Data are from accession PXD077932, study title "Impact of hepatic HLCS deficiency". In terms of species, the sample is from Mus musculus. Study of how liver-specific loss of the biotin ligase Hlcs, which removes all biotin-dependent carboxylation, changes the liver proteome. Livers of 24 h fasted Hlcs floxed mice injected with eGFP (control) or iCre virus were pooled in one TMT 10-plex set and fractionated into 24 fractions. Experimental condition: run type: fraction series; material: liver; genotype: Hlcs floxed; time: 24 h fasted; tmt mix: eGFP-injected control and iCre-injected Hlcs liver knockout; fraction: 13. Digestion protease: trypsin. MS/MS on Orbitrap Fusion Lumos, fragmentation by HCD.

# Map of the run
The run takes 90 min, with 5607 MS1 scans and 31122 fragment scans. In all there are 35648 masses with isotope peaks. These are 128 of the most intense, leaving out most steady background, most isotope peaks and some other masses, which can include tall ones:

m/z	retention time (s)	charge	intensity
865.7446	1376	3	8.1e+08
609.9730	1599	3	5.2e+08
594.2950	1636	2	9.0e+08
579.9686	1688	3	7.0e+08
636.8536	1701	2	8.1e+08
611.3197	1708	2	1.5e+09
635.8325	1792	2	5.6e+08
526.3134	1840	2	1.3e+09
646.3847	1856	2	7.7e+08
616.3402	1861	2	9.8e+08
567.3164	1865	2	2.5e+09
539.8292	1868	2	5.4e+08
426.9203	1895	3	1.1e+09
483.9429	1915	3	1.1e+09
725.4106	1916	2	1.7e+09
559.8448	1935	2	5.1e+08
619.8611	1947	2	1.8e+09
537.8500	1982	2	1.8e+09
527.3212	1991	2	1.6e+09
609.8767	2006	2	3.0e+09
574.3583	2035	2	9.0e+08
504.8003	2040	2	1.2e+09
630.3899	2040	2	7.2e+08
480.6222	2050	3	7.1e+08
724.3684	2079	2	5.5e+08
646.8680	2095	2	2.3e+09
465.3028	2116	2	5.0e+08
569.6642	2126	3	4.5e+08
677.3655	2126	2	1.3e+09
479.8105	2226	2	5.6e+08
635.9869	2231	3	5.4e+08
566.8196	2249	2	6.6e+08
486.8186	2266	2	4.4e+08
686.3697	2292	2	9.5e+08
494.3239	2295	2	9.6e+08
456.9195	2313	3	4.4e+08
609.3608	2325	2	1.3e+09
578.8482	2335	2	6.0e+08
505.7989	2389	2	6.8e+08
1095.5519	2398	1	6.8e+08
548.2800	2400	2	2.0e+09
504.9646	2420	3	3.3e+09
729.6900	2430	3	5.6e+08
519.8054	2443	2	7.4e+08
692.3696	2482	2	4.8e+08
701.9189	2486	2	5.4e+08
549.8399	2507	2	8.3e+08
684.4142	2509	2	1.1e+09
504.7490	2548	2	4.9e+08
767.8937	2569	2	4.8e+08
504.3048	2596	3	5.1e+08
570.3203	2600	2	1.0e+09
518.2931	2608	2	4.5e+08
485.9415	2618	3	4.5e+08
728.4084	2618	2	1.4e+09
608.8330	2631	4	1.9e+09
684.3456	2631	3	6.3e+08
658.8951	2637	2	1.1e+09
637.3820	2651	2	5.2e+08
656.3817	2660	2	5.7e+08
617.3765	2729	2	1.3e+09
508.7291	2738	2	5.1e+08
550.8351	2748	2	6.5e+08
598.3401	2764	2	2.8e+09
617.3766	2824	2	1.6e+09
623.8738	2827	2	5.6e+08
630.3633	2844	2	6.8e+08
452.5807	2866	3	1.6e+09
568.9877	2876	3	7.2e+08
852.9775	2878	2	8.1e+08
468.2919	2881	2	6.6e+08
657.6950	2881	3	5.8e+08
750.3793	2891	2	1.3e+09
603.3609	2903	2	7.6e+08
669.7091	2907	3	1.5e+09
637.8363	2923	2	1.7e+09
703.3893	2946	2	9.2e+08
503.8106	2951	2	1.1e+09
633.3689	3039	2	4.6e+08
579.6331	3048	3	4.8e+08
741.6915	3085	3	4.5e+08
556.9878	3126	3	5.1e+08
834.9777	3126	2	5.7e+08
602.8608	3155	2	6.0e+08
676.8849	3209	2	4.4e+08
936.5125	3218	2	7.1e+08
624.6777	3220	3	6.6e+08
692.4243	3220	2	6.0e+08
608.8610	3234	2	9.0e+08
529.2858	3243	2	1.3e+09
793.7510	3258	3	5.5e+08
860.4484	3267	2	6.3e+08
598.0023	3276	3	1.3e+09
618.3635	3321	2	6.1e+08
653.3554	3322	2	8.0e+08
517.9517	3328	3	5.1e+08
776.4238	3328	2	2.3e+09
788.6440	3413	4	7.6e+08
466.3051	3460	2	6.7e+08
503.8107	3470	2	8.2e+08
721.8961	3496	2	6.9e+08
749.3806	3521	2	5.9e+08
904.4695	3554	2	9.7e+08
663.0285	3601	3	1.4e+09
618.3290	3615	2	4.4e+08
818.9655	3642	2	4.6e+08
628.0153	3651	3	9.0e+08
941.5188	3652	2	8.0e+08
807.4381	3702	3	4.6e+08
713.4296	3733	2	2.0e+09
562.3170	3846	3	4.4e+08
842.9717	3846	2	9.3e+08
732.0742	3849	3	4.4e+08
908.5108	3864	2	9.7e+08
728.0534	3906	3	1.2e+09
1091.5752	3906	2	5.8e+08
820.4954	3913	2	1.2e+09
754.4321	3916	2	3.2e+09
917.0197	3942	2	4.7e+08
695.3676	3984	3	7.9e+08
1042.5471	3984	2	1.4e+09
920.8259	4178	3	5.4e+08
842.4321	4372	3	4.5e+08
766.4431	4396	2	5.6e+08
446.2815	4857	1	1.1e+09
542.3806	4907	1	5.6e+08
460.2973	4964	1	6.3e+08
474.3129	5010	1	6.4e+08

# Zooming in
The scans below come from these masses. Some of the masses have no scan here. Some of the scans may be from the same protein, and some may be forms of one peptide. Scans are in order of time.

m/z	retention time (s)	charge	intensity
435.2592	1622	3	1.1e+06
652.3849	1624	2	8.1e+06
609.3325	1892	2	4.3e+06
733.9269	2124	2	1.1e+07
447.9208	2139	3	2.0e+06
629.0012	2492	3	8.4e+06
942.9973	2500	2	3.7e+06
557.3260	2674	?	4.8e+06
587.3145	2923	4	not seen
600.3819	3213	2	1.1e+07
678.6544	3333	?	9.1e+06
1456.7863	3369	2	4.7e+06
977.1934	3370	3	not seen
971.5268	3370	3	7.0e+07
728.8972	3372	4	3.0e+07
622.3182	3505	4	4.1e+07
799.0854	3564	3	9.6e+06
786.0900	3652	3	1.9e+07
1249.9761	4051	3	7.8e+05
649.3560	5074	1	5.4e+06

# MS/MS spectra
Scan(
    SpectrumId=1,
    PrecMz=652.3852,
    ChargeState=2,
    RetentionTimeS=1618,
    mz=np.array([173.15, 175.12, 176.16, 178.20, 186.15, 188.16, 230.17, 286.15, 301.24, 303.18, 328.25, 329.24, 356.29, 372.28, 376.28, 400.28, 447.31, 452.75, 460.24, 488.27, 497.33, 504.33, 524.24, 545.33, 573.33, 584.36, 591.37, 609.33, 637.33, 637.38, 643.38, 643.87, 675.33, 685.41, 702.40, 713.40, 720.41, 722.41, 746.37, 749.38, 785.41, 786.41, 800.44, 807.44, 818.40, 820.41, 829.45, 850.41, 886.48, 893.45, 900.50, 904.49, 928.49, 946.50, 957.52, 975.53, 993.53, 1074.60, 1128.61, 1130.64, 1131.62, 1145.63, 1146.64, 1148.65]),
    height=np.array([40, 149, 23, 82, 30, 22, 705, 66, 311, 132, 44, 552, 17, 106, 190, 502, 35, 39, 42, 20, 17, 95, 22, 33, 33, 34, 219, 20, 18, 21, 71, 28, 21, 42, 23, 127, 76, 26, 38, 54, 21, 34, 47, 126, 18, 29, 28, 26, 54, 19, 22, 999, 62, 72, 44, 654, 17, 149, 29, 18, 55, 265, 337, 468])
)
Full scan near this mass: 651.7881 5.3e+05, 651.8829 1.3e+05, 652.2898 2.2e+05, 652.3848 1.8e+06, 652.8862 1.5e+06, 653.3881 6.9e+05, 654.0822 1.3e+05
Proposed peptide: (tmt)-VAPSESQK(tmt)
Posterior probability: 99%
Protein: Ectonucleotide pyrophosphatase/phosphodiesterase family member 3 (Enpp3, Q6DYE8)
Ions assigned: y6 904.49, cleaved tag 230.17, y7 975.53, b1 329.24, b2 400.28, a1 301.24, y3 591.37, y1 376.28, b5 713.40, y5 807.44, a2 372.28, y2 504.33, y4 720.41, precursor-H2O++ 643.38, b7 928.49, y6-H2O 886.48, b6 800.44, y7-H2O 957.52, a5 685.41, y6++ 452.75, b4 584.36, precursor-NH3++ 643.87, y4-H2O 702.40, a7 900.50, y7++ 488.27, b3 497.33

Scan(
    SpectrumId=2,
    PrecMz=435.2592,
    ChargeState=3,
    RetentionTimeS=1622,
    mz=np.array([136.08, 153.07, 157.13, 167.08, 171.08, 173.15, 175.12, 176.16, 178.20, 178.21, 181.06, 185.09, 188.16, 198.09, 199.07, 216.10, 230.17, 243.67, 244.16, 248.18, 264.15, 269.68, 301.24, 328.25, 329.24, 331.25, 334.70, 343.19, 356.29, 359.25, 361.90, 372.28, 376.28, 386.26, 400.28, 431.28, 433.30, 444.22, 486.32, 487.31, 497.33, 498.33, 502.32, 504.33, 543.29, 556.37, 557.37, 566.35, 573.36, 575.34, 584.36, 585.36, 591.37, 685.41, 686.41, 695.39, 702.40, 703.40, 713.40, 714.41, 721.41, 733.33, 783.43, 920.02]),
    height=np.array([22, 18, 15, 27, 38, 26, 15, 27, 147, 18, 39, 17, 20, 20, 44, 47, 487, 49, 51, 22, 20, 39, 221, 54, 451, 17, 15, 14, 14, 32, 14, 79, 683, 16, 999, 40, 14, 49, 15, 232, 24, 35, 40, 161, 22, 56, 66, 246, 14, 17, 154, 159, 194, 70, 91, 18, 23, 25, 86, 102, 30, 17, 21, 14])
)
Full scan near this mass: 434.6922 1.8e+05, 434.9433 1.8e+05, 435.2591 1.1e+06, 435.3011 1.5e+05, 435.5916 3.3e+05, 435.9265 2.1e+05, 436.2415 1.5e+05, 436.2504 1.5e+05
Same neutral mass as scan 1, at another charge and at about the same time. Recurring here: that scan's b1, b2, b3, b4, b5, y1, y2 and y3.
Proposed peptide: (tmt)-VAPSESQK(tmt)
Posterior probability: 99%
Protein: Ectonucleotide pyrophosphatase/phosphodiesterase family member 3 (Enpp3, Q6DYE8)
Ions assigned: b2 400.28, y1 376.28, cleaved tag 230.17, b1 329.24, b4-H2O 566.35, y2-NH3 487.31, a1 301.24, y3 591.37, y2 504.33, b4 584.36, b5 713.40, a2 372.28, a5 685.41, a4 556.37, y2-NH3++ 244.16, int(SQ) 216.10, y1-NH3 359.25, int(PS-H2O) 167.08, b3 497.33, y4-H2O 702.40, int(SQ-H2O) 198.09, b5-H2O 695.39, int(PS) 185.09, y2-H2O 486.32, y3-H2O 573.36

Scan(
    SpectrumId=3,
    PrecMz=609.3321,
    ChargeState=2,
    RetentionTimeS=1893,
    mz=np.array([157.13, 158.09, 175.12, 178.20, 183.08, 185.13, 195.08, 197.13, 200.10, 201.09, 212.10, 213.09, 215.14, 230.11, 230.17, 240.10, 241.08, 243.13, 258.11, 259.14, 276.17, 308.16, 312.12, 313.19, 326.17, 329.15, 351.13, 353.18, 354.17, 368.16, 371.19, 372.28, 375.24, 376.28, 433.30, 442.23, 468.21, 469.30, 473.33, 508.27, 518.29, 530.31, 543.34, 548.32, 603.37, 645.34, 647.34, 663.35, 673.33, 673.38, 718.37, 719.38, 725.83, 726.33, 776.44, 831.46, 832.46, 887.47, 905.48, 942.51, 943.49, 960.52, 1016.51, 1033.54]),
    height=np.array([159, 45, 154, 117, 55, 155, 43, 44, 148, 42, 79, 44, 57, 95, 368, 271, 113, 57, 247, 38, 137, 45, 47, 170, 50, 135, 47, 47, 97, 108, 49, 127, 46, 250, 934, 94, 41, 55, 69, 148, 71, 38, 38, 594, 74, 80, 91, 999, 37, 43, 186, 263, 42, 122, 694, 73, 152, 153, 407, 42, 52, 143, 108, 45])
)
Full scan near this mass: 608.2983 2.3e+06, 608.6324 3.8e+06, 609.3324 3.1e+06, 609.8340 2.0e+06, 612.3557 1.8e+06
Proposed peptide: LAQELDDGK(tmt)
Posterior probability: 99%
Protein: Phosphoacetylglucosamine mutase (Pgm3, Q9CYR6)
Ions assigned: y4 663.35, y2 433.30, y5 776.44, y3 548.32, y6 905.48, cleaved tag 230.17, int(QE-H2O) 240.10, y1 376.28, int(QE) 258.11, b3 313.19, a2 157.13, b2 185.13, y6-H2O 887.47, int(AQ) 200.10, y7-H2O++ 508.27, int(AQE) 329.15, y7-NH3 1016.51, int(QE-CO) 230.11, b4 442.23, y4-H2O 645.34, int(EL) 243.13, int(EL-CO) 215.14, int(QEL) 371.19, int(QEL-H2O) 353.18, y7 1033.54, y3-H2O 530.31

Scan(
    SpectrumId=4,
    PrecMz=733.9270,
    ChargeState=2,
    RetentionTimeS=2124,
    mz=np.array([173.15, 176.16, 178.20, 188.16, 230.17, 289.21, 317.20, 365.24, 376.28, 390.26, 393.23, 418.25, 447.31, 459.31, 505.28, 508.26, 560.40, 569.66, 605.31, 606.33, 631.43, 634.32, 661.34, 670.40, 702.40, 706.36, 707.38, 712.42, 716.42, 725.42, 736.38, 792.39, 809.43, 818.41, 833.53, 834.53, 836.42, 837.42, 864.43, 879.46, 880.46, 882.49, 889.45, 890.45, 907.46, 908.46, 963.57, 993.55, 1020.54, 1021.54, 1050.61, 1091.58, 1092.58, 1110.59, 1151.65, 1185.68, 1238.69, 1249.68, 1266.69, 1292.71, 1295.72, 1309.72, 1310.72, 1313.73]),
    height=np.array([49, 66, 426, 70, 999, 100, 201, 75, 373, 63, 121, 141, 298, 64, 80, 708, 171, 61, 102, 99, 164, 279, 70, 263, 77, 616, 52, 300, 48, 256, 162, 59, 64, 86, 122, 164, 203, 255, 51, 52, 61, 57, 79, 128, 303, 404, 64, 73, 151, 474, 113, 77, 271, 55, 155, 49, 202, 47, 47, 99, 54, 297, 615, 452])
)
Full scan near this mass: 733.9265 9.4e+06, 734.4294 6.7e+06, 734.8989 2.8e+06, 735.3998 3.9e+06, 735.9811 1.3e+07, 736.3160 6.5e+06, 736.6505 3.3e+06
Proposed peptide: (tmt)-STSETTALAK(tmt)
Posterior probability: 99%
Protein: a variant or close relative of MICOS complex subunit Mic60 (Immt, Q8CAQ8)
Ions assigned: cleaved tag 230.17, y1 376.28, b7 907.46, y2 447.31, b4 634.32, b6 836.42, b1 317.20, y3 560.40, y4 631.43, b8 1020.54, b2 418.25, y6 833.53, a1 289.21, a4 606.33, b6-H2O 818.41, b3 505.28, b7-H2O 889.45, b9 1091.58, a2 390.26, a7 879.46

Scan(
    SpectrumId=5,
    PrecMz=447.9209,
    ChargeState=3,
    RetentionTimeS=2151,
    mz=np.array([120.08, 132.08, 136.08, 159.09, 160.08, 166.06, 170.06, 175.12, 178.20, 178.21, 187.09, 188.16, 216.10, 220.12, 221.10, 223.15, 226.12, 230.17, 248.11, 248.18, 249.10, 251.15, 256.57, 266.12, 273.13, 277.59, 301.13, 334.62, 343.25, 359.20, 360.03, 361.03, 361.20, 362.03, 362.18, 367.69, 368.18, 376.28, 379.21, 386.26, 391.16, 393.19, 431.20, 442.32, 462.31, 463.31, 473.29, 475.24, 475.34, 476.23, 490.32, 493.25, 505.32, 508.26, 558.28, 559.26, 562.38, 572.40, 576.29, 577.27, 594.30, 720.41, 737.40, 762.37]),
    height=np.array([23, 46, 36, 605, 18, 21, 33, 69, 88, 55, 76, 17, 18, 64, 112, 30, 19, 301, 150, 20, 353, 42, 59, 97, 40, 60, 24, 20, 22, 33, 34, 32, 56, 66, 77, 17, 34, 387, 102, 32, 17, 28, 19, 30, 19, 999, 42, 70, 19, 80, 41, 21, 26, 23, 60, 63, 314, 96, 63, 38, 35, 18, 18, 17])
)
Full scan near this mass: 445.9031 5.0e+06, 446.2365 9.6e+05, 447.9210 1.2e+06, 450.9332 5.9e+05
Proposed peptide: QHINTWVSK(tmt)
Posterior probability: 99%
Protein: Leukocyte elastase inhibitor (Serpinb9, O08797)
Ions assigned: y2 463.31, imm W 159.09, y1 376.28, b2-NH3 249.10, y3 562.38, cleaved tag 230.17, b2-H2O 248.11, b3 379.21, b2 266.12, b4-NH3 476.23, b3-NH3 362.18, b4-H2O 475.24, b5-H2O 576.29, b3-H2O 361.20, int(HI) 251.15, b5-NH3 577.27, b5 594.30, y2-H2O++ 223.15, b4 493.25, int(NT) 216.10, b6-H2O 762.37

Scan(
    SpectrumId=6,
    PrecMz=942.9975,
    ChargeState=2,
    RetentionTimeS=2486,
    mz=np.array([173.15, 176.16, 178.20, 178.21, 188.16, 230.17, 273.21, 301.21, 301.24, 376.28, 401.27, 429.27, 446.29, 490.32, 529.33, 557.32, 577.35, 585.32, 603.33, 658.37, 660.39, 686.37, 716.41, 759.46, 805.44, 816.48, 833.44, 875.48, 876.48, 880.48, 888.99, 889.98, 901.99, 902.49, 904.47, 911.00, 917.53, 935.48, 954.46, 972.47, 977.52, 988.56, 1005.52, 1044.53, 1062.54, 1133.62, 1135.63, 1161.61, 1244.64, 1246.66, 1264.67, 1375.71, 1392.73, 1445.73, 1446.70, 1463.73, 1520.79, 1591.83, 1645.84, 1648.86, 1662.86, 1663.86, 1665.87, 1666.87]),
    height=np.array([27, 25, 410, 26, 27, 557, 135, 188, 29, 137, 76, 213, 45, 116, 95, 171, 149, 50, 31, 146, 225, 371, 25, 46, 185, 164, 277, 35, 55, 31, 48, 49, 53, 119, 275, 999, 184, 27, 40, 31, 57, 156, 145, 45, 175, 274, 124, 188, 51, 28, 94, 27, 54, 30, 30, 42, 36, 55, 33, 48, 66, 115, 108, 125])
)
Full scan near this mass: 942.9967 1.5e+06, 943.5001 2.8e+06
Proposed peptide: (tmt)-AQQEFATGVM(ox)SNK(tmt)
Posterior probability: 99%
Protein: Secretory carrier-associated membrane protein 1 (Scamp1, Q8K021)
Ions assigned: precursor-CH4SO++ 911.00, cleaved tag 230.17, b4 686.37, b5 833.44, b6 904.47, a9 1133.62, y4-CH4SO 660.39, b2 429.27, b1 301.21, b9 1161.61, y5-H2O 805.44, y7-CH4SO 917.53, b8 1062.54, b3 557.32, y6-CH4SO 816.48, y8-CH4SO 988.56, y3 577.35, a4 658.37, b7 1005.52, y1 376.28, a1 273.21, y9-CH4SO 1135.63, y2 490.32, a3 529.33, y10-CH4SO 1264.67, a2 401.27, a7 977.52, a6 876.48, y11-CH4SO 1392.73, b10-CH4SO 1244.64, y5-CH4SO 759.46, b8-H2O 1044.53, y12-CH4SO 1520.79, y6 880.48, b12-CH4SO 1445.73

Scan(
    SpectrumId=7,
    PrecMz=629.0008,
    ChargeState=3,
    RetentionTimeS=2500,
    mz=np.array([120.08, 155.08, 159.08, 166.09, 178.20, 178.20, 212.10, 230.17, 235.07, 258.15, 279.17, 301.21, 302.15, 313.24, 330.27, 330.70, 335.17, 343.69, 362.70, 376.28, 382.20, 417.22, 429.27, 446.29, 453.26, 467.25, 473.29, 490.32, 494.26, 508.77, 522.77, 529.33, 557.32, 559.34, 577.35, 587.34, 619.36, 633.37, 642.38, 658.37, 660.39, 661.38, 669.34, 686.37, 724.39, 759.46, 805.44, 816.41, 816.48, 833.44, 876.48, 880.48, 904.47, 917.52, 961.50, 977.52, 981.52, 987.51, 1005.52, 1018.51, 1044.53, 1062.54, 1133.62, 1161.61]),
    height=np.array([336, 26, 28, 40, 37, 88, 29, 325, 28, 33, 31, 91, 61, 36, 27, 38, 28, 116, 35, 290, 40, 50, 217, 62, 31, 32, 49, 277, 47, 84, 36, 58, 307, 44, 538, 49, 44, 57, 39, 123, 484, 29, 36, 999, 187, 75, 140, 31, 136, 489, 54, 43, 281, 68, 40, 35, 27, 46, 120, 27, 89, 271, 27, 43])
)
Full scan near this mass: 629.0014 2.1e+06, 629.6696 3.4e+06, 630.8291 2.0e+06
Same neutral mass as scan 6, at another charge and at about the same time. Shared peaks include that scan's b6, b7, b8, b9, y1, y2, y3 and y6.
Proposed peptide: (tmt)-AQQEFATGVM(ox)SNK(tmt)
Posterior probability: 99%
Protein: Secretory carrier-associated membrane protein 1 (Scamp1, Q8K021)
Ions assigned: b4 686.37, y3 577.35, b5 833.44, y4-CH4SO 660.39, imm F 120.08, cleaved tag 230.17, b3 557.32, y1 376.28, b6 904.47, y2 490.32, b8 1062.54, b2 429.27, y4 724.39, y5-H2O 805.44, y6-CH4SO 816.48, a4 658.37, b7 1005.52, b1 301.21, b8-H2O 1044.53, y5-CH4SO 759.46, y7-CH4SO 917.52, a3 529.33, a6 876.48, y2-NH3 473.29, b7-H2O 987.51, y3-H2O 559.34, y6 880.48, b9 1161.61, y4-CH4SO++ 330.70, b4-NH3 669.34, a7 977.52, y4++ 362.70, int(TGV) 258.15, b5-NH3 816.41, int(M(ox)S) 235.07, int(TG) 159.08, a9 1133.62, y7 981.52

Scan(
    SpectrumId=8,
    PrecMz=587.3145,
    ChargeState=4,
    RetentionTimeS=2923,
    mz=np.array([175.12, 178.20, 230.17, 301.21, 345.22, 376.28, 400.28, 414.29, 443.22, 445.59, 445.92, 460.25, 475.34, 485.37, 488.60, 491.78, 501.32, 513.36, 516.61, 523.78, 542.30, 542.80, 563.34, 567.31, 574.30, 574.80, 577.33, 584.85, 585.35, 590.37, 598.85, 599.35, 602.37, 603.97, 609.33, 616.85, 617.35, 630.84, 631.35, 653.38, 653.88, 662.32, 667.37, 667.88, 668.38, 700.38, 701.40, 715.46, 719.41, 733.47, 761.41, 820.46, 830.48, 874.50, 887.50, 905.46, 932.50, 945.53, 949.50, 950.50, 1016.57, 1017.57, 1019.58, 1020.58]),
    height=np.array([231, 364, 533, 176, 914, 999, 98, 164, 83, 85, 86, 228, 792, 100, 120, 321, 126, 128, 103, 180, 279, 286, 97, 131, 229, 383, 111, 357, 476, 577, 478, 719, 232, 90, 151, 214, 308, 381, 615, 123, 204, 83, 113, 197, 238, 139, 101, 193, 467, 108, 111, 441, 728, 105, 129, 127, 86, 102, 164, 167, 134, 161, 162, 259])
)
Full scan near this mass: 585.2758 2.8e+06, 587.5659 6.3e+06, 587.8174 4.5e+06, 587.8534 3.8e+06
Proposed peptide: (tmt)-LGLM(ox)RDDTLHETEDVK(tmt)
Posterior probability: 99%
Protein: Cytochrome b-c1 complex subunit 7 (Uqcrb, Q9D855)
Ions assigned: y1 376.28, y2 475.34, y3 590.37, cleaved tag 230.17, y4 719.41, y5 820.46, b9++ 630.84, b8++ 574.30, b7++ 523.78, y6 isotope 950.50, y6 949.50, b3 513.36, y4-H2O 701.40, a3 485.37, b2 400.28

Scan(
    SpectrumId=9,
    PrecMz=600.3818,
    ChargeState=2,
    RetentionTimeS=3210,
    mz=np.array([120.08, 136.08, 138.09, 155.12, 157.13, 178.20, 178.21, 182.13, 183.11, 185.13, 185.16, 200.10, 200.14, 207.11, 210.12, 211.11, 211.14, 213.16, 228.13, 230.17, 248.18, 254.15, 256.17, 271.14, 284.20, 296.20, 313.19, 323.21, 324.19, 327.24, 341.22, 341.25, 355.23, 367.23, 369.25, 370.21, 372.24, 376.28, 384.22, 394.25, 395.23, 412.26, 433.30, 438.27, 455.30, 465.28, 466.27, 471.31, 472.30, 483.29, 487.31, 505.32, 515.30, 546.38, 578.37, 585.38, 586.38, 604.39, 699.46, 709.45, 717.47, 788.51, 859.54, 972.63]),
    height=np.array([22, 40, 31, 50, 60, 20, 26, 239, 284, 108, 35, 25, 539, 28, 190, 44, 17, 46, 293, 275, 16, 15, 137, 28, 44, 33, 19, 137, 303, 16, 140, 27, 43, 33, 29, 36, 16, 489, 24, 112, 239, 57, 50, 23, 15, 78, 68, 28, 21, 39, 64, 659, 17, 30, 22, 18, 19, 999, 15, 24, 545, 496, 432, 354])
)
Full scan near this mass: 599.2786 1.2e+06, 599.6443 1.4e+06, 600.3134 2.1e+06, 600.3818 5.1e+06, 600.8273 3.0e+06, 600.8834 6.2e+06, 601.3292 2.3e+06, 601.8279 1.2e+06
Proposed peptide: QVLAAIVEK(tmt)
Posterior probability: 99%
Protein: Phosphoacetylglucosamine mutase (Pgm3, Q9CYR6)
Ions assigned: y3 604.39, y2 505.32, y4 717.47, a2 200.14, y5 788.51, y1 376.28, y6 859.54, y7 972.63, b3-NH3 324.19, b2 228.13, cleaved tag 230.17, b4-NH3 395.23, b2-H2O 210.12, b3 341.22, b3-H2O 323.21, int(LAA) 256.17, b4-H2O 394.25, int(LA) 185.13, b5-H2O 465.28, b5-NH3 466.27, y2-H2O 487.31, int(LA-CO) 157.13, b4 412.26, int(VL) 213.16, int(VLA) 284.20, b2-NH3 211.11, int(VLAA) 355.23, b5 483.29, int(VL-CO) 185.16, int(LAAI) 369.25, b6-H2O 578.37, y3-H2O 586.38, y4-H2O 699.46, a5 455.30

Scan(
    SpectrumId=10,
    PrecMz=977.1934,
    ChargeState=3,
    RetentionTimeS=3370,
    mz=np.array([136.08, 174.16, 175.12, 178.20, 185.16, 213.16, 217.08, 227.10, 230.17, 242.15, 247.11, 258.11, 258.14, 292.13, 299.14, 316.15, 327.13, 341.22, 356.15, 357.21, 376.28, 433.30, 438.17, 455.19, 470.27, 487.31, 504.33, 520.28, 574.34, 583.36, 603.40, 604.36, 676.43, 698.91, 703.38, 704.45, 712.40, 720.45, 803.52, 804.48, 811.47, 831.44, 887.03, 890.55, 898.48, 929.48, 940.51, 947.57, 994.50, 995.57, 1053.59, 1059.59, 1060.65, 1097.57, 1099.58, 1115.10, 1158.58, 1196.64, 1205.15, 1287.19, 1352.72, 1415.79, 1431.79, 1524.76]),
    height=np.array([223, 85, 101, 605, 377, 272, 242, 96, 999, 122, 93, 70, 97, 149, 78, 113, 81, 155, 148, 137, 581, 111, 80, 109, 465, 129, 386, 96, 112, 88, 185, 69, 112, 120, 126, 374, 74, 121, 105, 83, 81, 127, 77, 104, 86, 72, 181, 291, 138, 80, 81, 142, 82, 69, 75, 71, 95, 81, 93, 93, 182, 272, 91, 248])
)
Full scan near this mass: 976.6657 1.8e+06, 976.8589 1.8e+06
Proposed peptide: (tmt)-QYYQESEK(tmt)PEELGSVTVQK(tmt)
Posterior probability: 99%
Protein: Mitochondrial carrier homolog 2 (Mtch2, Q791V5)
Ions assigned: cleaved tag 230.17, y1 376.28, y2 504.33, y4 704.45, y7 947.57, y11 1415.79, imm Y 136.08, y3 603.40, int(PEE) 356.15, y15++ 1059.59, int(LGSV) 357.21, y2-NH3 487.31, int(ESEK(tmt)) 703.38, int(SEK(tmt)) 574.34, int(YYQ) 455.19, y5 803.52, y6 890.55, int(LGS) 258.14, y17++ 1205.15, y8 1060.65, y17-NH3++ 1196.64, y12++ 887.03, y16-NH3++ 1115.10

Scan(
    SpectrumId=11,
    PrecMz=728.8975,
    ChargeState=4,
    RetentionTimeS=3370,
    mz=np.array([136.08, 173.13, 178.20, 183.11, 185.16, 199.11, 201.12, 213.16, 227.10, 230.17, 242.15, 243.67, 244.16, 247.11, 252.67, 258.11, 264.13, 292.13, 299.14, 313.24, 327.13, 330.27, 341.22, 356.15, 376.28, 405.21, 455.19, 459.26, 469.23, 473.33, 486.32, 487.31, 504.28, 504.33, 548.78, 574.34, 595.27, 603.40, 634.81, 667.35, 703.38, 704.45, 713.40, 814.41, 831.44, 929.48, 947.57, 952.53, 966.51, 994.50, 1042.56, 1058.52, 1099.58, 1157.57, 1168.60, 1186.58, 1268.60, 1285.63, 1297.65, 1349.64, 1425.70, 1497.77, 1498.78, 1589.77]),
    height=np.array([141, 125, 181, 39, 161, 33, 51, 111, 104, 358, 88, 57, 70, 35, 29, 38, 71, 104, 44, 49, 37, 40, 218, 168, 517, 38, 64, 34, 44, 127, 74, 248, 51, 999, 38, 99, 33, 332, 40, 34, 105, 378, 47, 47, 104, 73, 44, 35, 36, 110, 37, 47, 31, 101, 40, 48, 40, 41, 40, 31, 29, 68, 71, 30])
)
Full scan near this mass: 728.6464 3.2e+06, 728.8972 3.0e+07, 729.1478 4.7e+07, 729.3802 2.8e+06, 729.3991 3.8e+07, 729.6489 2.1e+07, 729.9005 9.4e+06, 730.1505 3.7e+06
Compared with scan 10, the neutral mass is about 17.00 Da lighter. The peaks in common include that scan's y1, y2, y3, y4 and y7.
Proposed peptide: VLQYYQESEK(tmt)PEELGSVTVQK(tmt)
Posterior probability: 99%
Protein: Mitochondrial carrier homolog 2 (Mtch2, Q791V5)
Ions assigned: y2 504.33, y1 376.28, y4 704.45, cleaved tag 230.17, y3 603.40, y2-NH3 487.31, b3 341.22, int(PEE) 356.15, a2 185.16, imm Y 136.08, int(VT-CO) 173.13, b2 213.16, int(ESEK(tmt)) 703.38, int(PE) 227.10, int(QY) 292.13, int(SEK(tmt)) 574.34, int(LQ) 242.15, y2-H2O 486.32, b10 isotope 1498.78, int(QY-CO) 264.13, y2-NH3++ 244.16, b10 1497.77, int(QYY) 455.19, int(VT) 201.12, b4 504.28, int(EK(tmt)PE) 713.40, int(PEEL) 469.23, y7 947.57, int(YY-CO) 299.14, int(VT-H2O) 183.11, int(LQY) 405.21, int(QE) 258.11, int(YY) 327.13, b5 667.35, int(PE-CO) 199.11, y2++ 252.67

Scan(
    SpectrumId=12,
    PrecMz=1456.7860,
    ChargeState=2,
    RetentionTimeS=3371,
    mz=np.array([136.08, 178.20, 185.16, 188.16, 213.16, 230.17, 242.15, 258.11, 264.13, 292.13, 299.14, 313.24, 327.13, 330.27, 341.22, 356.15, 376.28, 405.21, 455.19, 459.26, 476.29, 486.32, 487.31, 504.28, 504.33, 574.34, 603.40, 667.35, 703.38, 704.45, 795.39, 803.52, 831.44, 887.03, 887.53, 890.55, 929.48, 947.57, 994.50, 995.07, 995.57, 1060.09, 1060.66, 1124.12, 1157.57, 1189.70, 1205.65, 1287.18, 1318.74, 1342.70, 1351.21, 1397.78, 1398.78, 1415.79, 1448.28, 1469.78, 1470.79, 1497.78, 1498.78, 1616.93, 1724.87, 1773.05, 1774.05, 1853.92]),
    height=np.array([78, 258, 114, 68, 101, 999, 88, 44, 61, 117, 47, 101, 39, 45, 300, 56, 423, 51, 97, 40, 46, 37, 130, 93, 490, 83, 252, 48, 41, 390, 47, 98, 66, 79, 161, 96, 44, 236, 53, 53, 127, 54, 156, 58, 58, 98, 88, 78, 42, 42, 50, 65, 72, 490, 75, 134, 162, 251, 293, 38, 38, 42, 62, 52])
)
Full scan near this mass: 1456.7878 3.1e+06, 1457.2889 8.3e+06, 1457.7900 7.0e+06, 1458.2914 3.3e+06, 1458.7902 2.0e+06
Same neutral mass as scan 11, at another charge and at about the same time. Recurring here: that scan's b4, b5, b10, y1, y2, y3, y4 and y7.
Proposed peptide: VLQYYQESEK(tmt)PEELGSVTVQK(tmt)
Posterior probability: 99%
Protein: Mitochondrial carrier homolog 2 (Mtch2, Q791V5)
Ions assigned: cleaved tag 230.17, y11 1415.79, y2 504.33, y1 376.28, y4 704.45, b3 341.22, b10 isotope 1498.78, y3 603.40, b10 1497.78, y7 947.57, a10 isotope 1470.79, y12++ isotope 887.53, y8 1060.66, a10 1469.78, y2-NH3 487.31, int(QY) 292.13, a2 185.16, b2 213.16, y9 1189.70, y5 803.52, int(QYY) 455.19, y6 890.55, b4 504.28, int(LQ) 242.15, int(SEK(tmt)) 574.34, y12++ 887.03, imm Y 136.08, precursor-NH3++ 1448.28, y11-NH3 1398.78, y11-H2O 1397.78, y12 isotope 1774.05, int(QY-CO) 264.13, int(PEE) 356.15, y14++ 995.07, int(LQY) 405.21, b5 667.35, int(YY-CO) 299.14, a4 476.29, int(QE) 258.11, y10 1318.74, y12 1773.05, int(ESEK(tmt)) 703.38, int(YY) 327.13, y2-H2O 486.32

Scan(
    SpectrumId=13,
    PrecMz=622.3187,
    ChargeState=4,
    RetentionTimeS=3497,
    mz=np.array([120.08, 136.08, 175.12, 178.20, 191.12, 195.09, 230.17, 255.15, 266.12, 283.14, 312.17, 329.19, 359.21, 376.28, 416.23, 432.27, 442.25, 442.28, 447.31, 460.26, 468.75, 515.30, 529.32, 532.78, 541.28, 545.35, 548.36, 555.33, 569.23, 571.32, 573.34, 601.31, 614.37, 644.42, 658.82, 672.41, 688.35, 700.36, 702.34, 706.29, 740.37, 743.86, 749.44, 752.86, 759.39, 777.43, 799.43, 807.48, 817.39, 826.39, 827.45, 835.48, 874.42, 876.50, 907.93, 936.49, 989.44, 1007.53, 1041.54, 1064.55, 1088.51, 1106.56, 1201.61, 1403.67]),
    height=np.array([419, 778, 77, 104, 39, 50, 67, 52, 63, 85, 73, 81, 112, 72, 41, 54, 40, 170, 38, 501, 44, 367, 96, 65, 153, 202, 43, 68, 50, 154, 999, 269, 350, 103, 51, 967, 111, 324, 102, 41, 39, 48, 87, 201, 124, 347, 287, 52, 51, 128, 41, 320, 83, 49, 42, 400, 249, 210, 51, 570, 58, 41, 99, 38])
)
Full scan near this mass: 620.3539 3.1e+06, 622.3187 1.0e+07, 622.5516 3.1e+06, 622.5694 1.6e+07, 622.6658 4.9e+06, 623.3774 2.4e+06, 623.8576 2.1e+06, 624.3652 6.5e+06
Proposed peptide: (tmt)-ETLVYFTSDHGAHVEELGPR
Posterior probability: 99%
Protein: Steryl-sulfatase (Sts, P50427)
Ions assigned: b3 573.34, b4 672.41, imm Y 136.08, y10 1064.55, b2 460.26, imm F 120.08, y8 936.49, y6 700.36, b5 835.48, y7 799.43, y11++ 601.31, y9 1007.53, a3 545.35, y14++ 752.86, y4 442.28, y5 571.32, y15++ 826.39, b1 359.21, a4 644.42, y13++ 702.34, y11 1201.61, y3 329.19, y1 175.12, y3-NH3 312.17, b3-H2O 555.33, cleaved tag 230.17, y10++ 532.78, int(HGA) 266.12, a2 432.27, y2-NH3 255.15, a5 807.48, y12++ 658.82, y15-H2O++ 817.39, int(HG) 195.09, y14-H2O++ 743.86, y8++ 468.75, y16++ 907.93, b2-H2O 442.25, b11++ 740.37, y13 1403.67

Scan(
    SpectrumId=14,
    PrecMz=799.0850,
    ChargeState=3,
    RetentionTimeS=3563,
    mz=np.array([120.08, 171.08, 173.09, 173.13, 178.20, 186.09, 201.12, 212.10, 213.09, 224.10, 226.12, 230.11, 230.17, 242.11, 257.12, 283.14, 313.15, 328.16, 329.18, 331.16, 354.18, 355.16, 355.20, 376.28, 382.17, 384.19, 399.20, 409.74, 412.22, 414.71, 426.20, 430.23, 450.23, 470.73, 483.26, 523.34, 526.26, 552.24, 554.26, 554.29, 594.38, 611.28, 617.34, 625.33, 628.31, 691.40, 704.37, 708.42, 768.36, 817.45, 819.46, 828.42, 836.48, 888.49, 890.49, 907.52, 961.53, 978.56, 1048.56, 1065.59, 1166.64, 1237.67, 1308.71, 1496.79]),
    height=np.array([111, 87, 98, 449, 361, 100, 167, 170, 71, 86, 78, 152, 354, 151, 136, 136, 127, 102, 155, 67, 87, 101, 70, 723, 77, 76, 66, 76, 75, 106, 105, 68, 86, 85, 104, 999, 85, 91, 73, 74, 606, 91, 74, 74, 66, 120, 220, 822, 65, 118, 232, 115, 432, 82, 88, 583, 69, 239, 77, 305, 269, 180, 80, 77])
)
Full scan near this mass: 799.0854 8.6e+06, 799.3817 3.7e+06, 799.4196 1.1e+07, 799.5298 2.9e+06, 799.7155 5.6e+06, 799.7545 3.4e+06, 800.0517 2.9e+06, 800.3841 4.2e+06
Proposed peptide: TVQTAAANAASTAATSAAQNAFK(tmt)
Posterior probability: 99%
Protein: Secretory carrier-associated membrane protein 1 (Scamp1, Q8K021)
Ions assigned: y2 523.34, y4 708.42, y1 376.28, y3 594.38, y6 907.52, a2 173.13, y5 836.48, cleaved tag 230.17, y8 1065.59, y9 1166.64, y7 978.56, y5-NH3 819.46, y10 1237.67, int(QT-H2O) 212.10, b2 201.12, b3 329.18, int(QT) 230.11, int(AAN) 257.12, y4-NH3 691.40, b9 828.42, imm F 120.08, b5-H2O 483.26, int(AAAN) 328.16, int(AN) 186.09, int(TA) 173.09, y6-NH3 890.49, y11 1308.71, y13 1496.79, y8-NH3 1048.56, b4-H2O 412.22, b7-H2O 625.33, b6-H2O 554.29, y7-NH3 961.53, b4 430.23, int(AAST) 331.16

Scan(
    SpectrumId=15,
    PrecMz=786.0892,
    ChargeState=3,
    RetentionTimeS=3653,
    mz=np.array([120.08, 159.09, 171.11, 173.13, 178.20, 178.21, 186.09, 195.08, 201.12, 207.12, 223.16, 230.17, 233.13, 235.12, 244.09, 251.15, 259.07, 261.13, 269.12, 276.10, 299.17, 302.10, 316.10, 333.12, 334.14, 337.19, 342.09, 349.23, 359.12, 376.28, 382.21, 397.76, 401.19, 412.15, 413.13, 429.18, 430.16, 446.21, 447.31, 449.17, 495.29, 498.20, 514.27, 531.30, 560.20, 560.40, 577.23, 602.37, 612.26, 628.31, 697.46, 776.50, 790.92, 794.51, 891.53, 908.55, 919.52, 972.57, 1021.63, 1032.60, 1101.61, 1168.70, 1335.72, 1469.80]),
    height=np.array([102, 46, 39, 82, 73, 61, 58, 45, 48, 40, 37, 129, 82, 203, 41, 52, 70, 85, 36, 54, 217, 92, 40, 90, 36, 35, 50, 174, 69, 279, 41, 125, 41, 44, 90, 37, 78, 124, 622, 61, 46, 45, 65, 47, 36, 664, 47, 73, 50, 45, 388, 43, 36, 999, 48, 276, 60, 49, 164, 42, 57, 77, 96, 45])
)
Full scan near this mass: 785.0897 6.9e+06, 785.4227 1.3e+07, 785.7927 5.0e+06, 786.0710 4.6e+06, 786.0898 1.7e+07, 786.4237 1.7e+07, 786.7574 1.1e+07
Proposed peptide: LGQM(ox)LSIQDDAFINPHLAK(tmt)
Posterior probability: 99%
Protein: Atypical kinase COQ8A, mitochondrial (Coq8a, Q60936)
Ions assigned: y5 794.51, y3 560.40, y2 447.31, y4 697.46, y1 376.28, y6 908.55, b3 299.17, int(PH) 235.12, y4++ 349.23, y7 1021.63, cleaved tag 230.17, y5++ 397.76, b4 446.21, imm F 120.08, int(DDA) 302.10, int(GQM(ox)) 333.12, int(M(ox)L) 261.13, int(M(ox)L-CO) 233.13, int(LS-CO) 173.13, int(QDDA) 430.16, y8 1168.70, int(QDD) 359.12, int(DDAF) 449.17, int(GQ) 186.09, int(QM(ox)) 276.10, int(HL) 251.15, int(LS) 201.12, y6-NH3 891.53, b5-CH4SO 495.29, b6-H2O 628.31, y11 1469.80, b4-CH4SO 382.21, int(QD) 244.09, int(PH-CO) 207.12, b2 171.11, int(HL-CO) 223.16, b4-NH3 429.18, int(DAF) 334.14, y12-NH3++ 790.92

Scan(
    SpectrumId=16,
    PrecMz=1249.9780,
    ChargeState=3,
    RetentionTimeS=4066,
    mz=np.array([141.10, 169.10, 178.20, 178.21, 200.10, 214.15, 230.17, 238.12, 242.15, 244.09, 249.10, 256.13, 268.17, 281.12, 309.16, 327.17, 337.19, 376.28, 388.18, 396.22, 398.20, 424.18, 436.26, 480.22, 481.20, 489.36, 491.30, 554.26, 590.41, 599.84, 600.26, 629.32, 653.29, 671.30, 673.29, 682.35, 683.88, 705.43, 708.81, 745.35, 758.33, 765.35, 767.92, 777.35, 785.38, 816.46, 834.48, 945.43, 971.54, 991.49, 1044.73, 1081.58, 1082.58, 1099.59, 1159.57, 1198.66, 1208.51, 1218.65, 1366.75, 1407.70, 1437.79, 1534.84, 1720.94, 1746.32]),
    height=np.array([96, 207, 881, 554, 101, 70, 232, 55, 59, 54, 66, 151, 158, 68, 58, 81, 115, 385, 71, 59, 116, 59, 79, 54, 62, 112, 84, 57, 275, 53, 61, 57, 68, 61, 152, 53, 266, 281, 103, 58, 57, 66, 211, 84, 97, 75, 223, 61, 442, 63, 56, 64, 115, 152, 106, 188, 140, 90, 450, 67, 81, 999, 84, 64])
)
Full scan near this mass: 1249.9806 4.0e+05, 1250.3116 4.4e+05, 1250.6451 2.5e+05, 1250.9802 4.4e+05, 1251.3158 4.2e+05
Proposed peptide: GDTPASAASTGAAQIISAAGDTLSVPAPAVQHEDTIK(tmt)
Posterior probability: 90%
Protein: MICOS complex subunit Mic60 (Immt, Q8CAQ8)
Ions assigned: y12 1534.84, y10 1366.75, y6 971.54, y1 376.28, y4 705.43, y3 590.41, y10++ 683.88, cleaved tag 230.17, y5 834.48, y12++ 767.92, int(PA) 169.10, y8 1198.66, int(VPA) 268.17, y7 1099.59, int(PAS) 256.13, int(PASAA) 398.20, int(PAPA) 337.19, y7-NH3 1082.58, y2 489.36, int(AQ) 200.10, int(PA-CO) 141.10, y14 1720.94, y11 1437.79, int(PASA) 327.17, int(PAPAV) 436.26, y5-H2O 816.46, int(QI-CO) 214.15, b8-H2O 653.29, y7-H2O 1081.58, b7 600.26, b8 671.30, int(PAVQ) 396.22, int(QI) 242.15, b5-H2O 424.18, b9 758.33, int(PAS-H2O) 238.12, int(AGD) 244.09, y8++ 599.84

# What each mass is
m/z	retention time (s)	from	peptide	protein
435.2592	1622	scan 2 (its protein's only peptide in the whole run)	(tmt)-VAPSESQK(tmt)	Enpp3 (rests on one peptide)
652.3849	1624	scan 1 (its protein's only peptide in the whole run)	(tmt)-VAPSESQK(tmt)	Enpp3 (rests on one peptide)
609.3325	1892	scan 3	LAQELDDGK(tmt)	Pgm3
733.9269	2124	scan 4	(tmt)-STSETTALAK(tmt)	a variant or close relative of Immt
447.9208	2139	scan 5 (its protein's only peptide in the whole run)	QHINTWVSK(tmt)	Serpinb9 (rests on one peptide)
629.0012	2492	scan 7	(tmt)-AQQEFATGVM(ox)SNK(tmt)	Scamp1
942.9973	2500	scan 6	(tmt)-AQQEFATGVM(ox)SNK(tmt)	Scamp1
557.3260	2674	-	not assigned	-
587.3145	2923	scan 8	(tmt)-LGLM(ox)RDDTLHETEDVK(tmt)	Uqcrb
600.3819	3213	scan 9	QVLAAIVEK(tmt)	Pgm3
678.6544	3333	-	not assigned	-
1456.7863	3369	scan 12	VLQYYQESEK(tmt)PEELGSVTVQK(tmt)	Mtch2
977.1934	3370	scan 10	(tmt)-QYYQESEK(tmt)PEELGSVTVQK(tmt)	Mtch2
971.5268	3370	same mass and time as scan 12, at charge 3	VLQYYQESEK(tmt)PEELGSVTVQK(tmt)	Mtch2
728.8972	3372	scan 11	VLQYYQESEK(tmt)PEELGSVTVQK(tmt)	Mtch2
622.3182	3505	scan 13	(tmt)-ETLVYFTSDHGAHVEELGPR	Sts
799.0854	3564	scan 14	TVQTAAANAASTAATSAAQNAFK(tmt)	Scamp1
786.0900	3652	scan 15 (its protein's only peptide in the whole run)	LGQM(ox)LSIQDDAFINPHLAK(tmt)	Coq8a (rests on one peptide)
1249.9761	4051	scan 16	GDTPASAASTGAAQIISAAGDTLSVPAPAVQHEDTIK(tmt)	Immt
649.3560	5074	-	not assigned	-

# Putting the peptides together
- Scans 3 and 9: 2 peptides of Phosphoacetylglucosamine mutase (Pgm3, Q9CYR6). These scans cover residues 104-112 and 390-398 of its 542 residues.
- Scans 4 and 16: 2 peptides of MICOS complex subunit Mic60 (Immt, Q8CAQ8) or of its close relatives.
- Scans 6, 7 and 14: 2 peptides of Secretory carrier-associated membrane protein 1 (Scamp1, Q8K021). These scans cover residues 299-334 of its 338 residues.
- Scans 10, 11 and 12: 2 peptides of Mitochondrial carrier homolog 2 (Mtch2, Q791V5). These scans cover residues 91-111 of its 303 residues.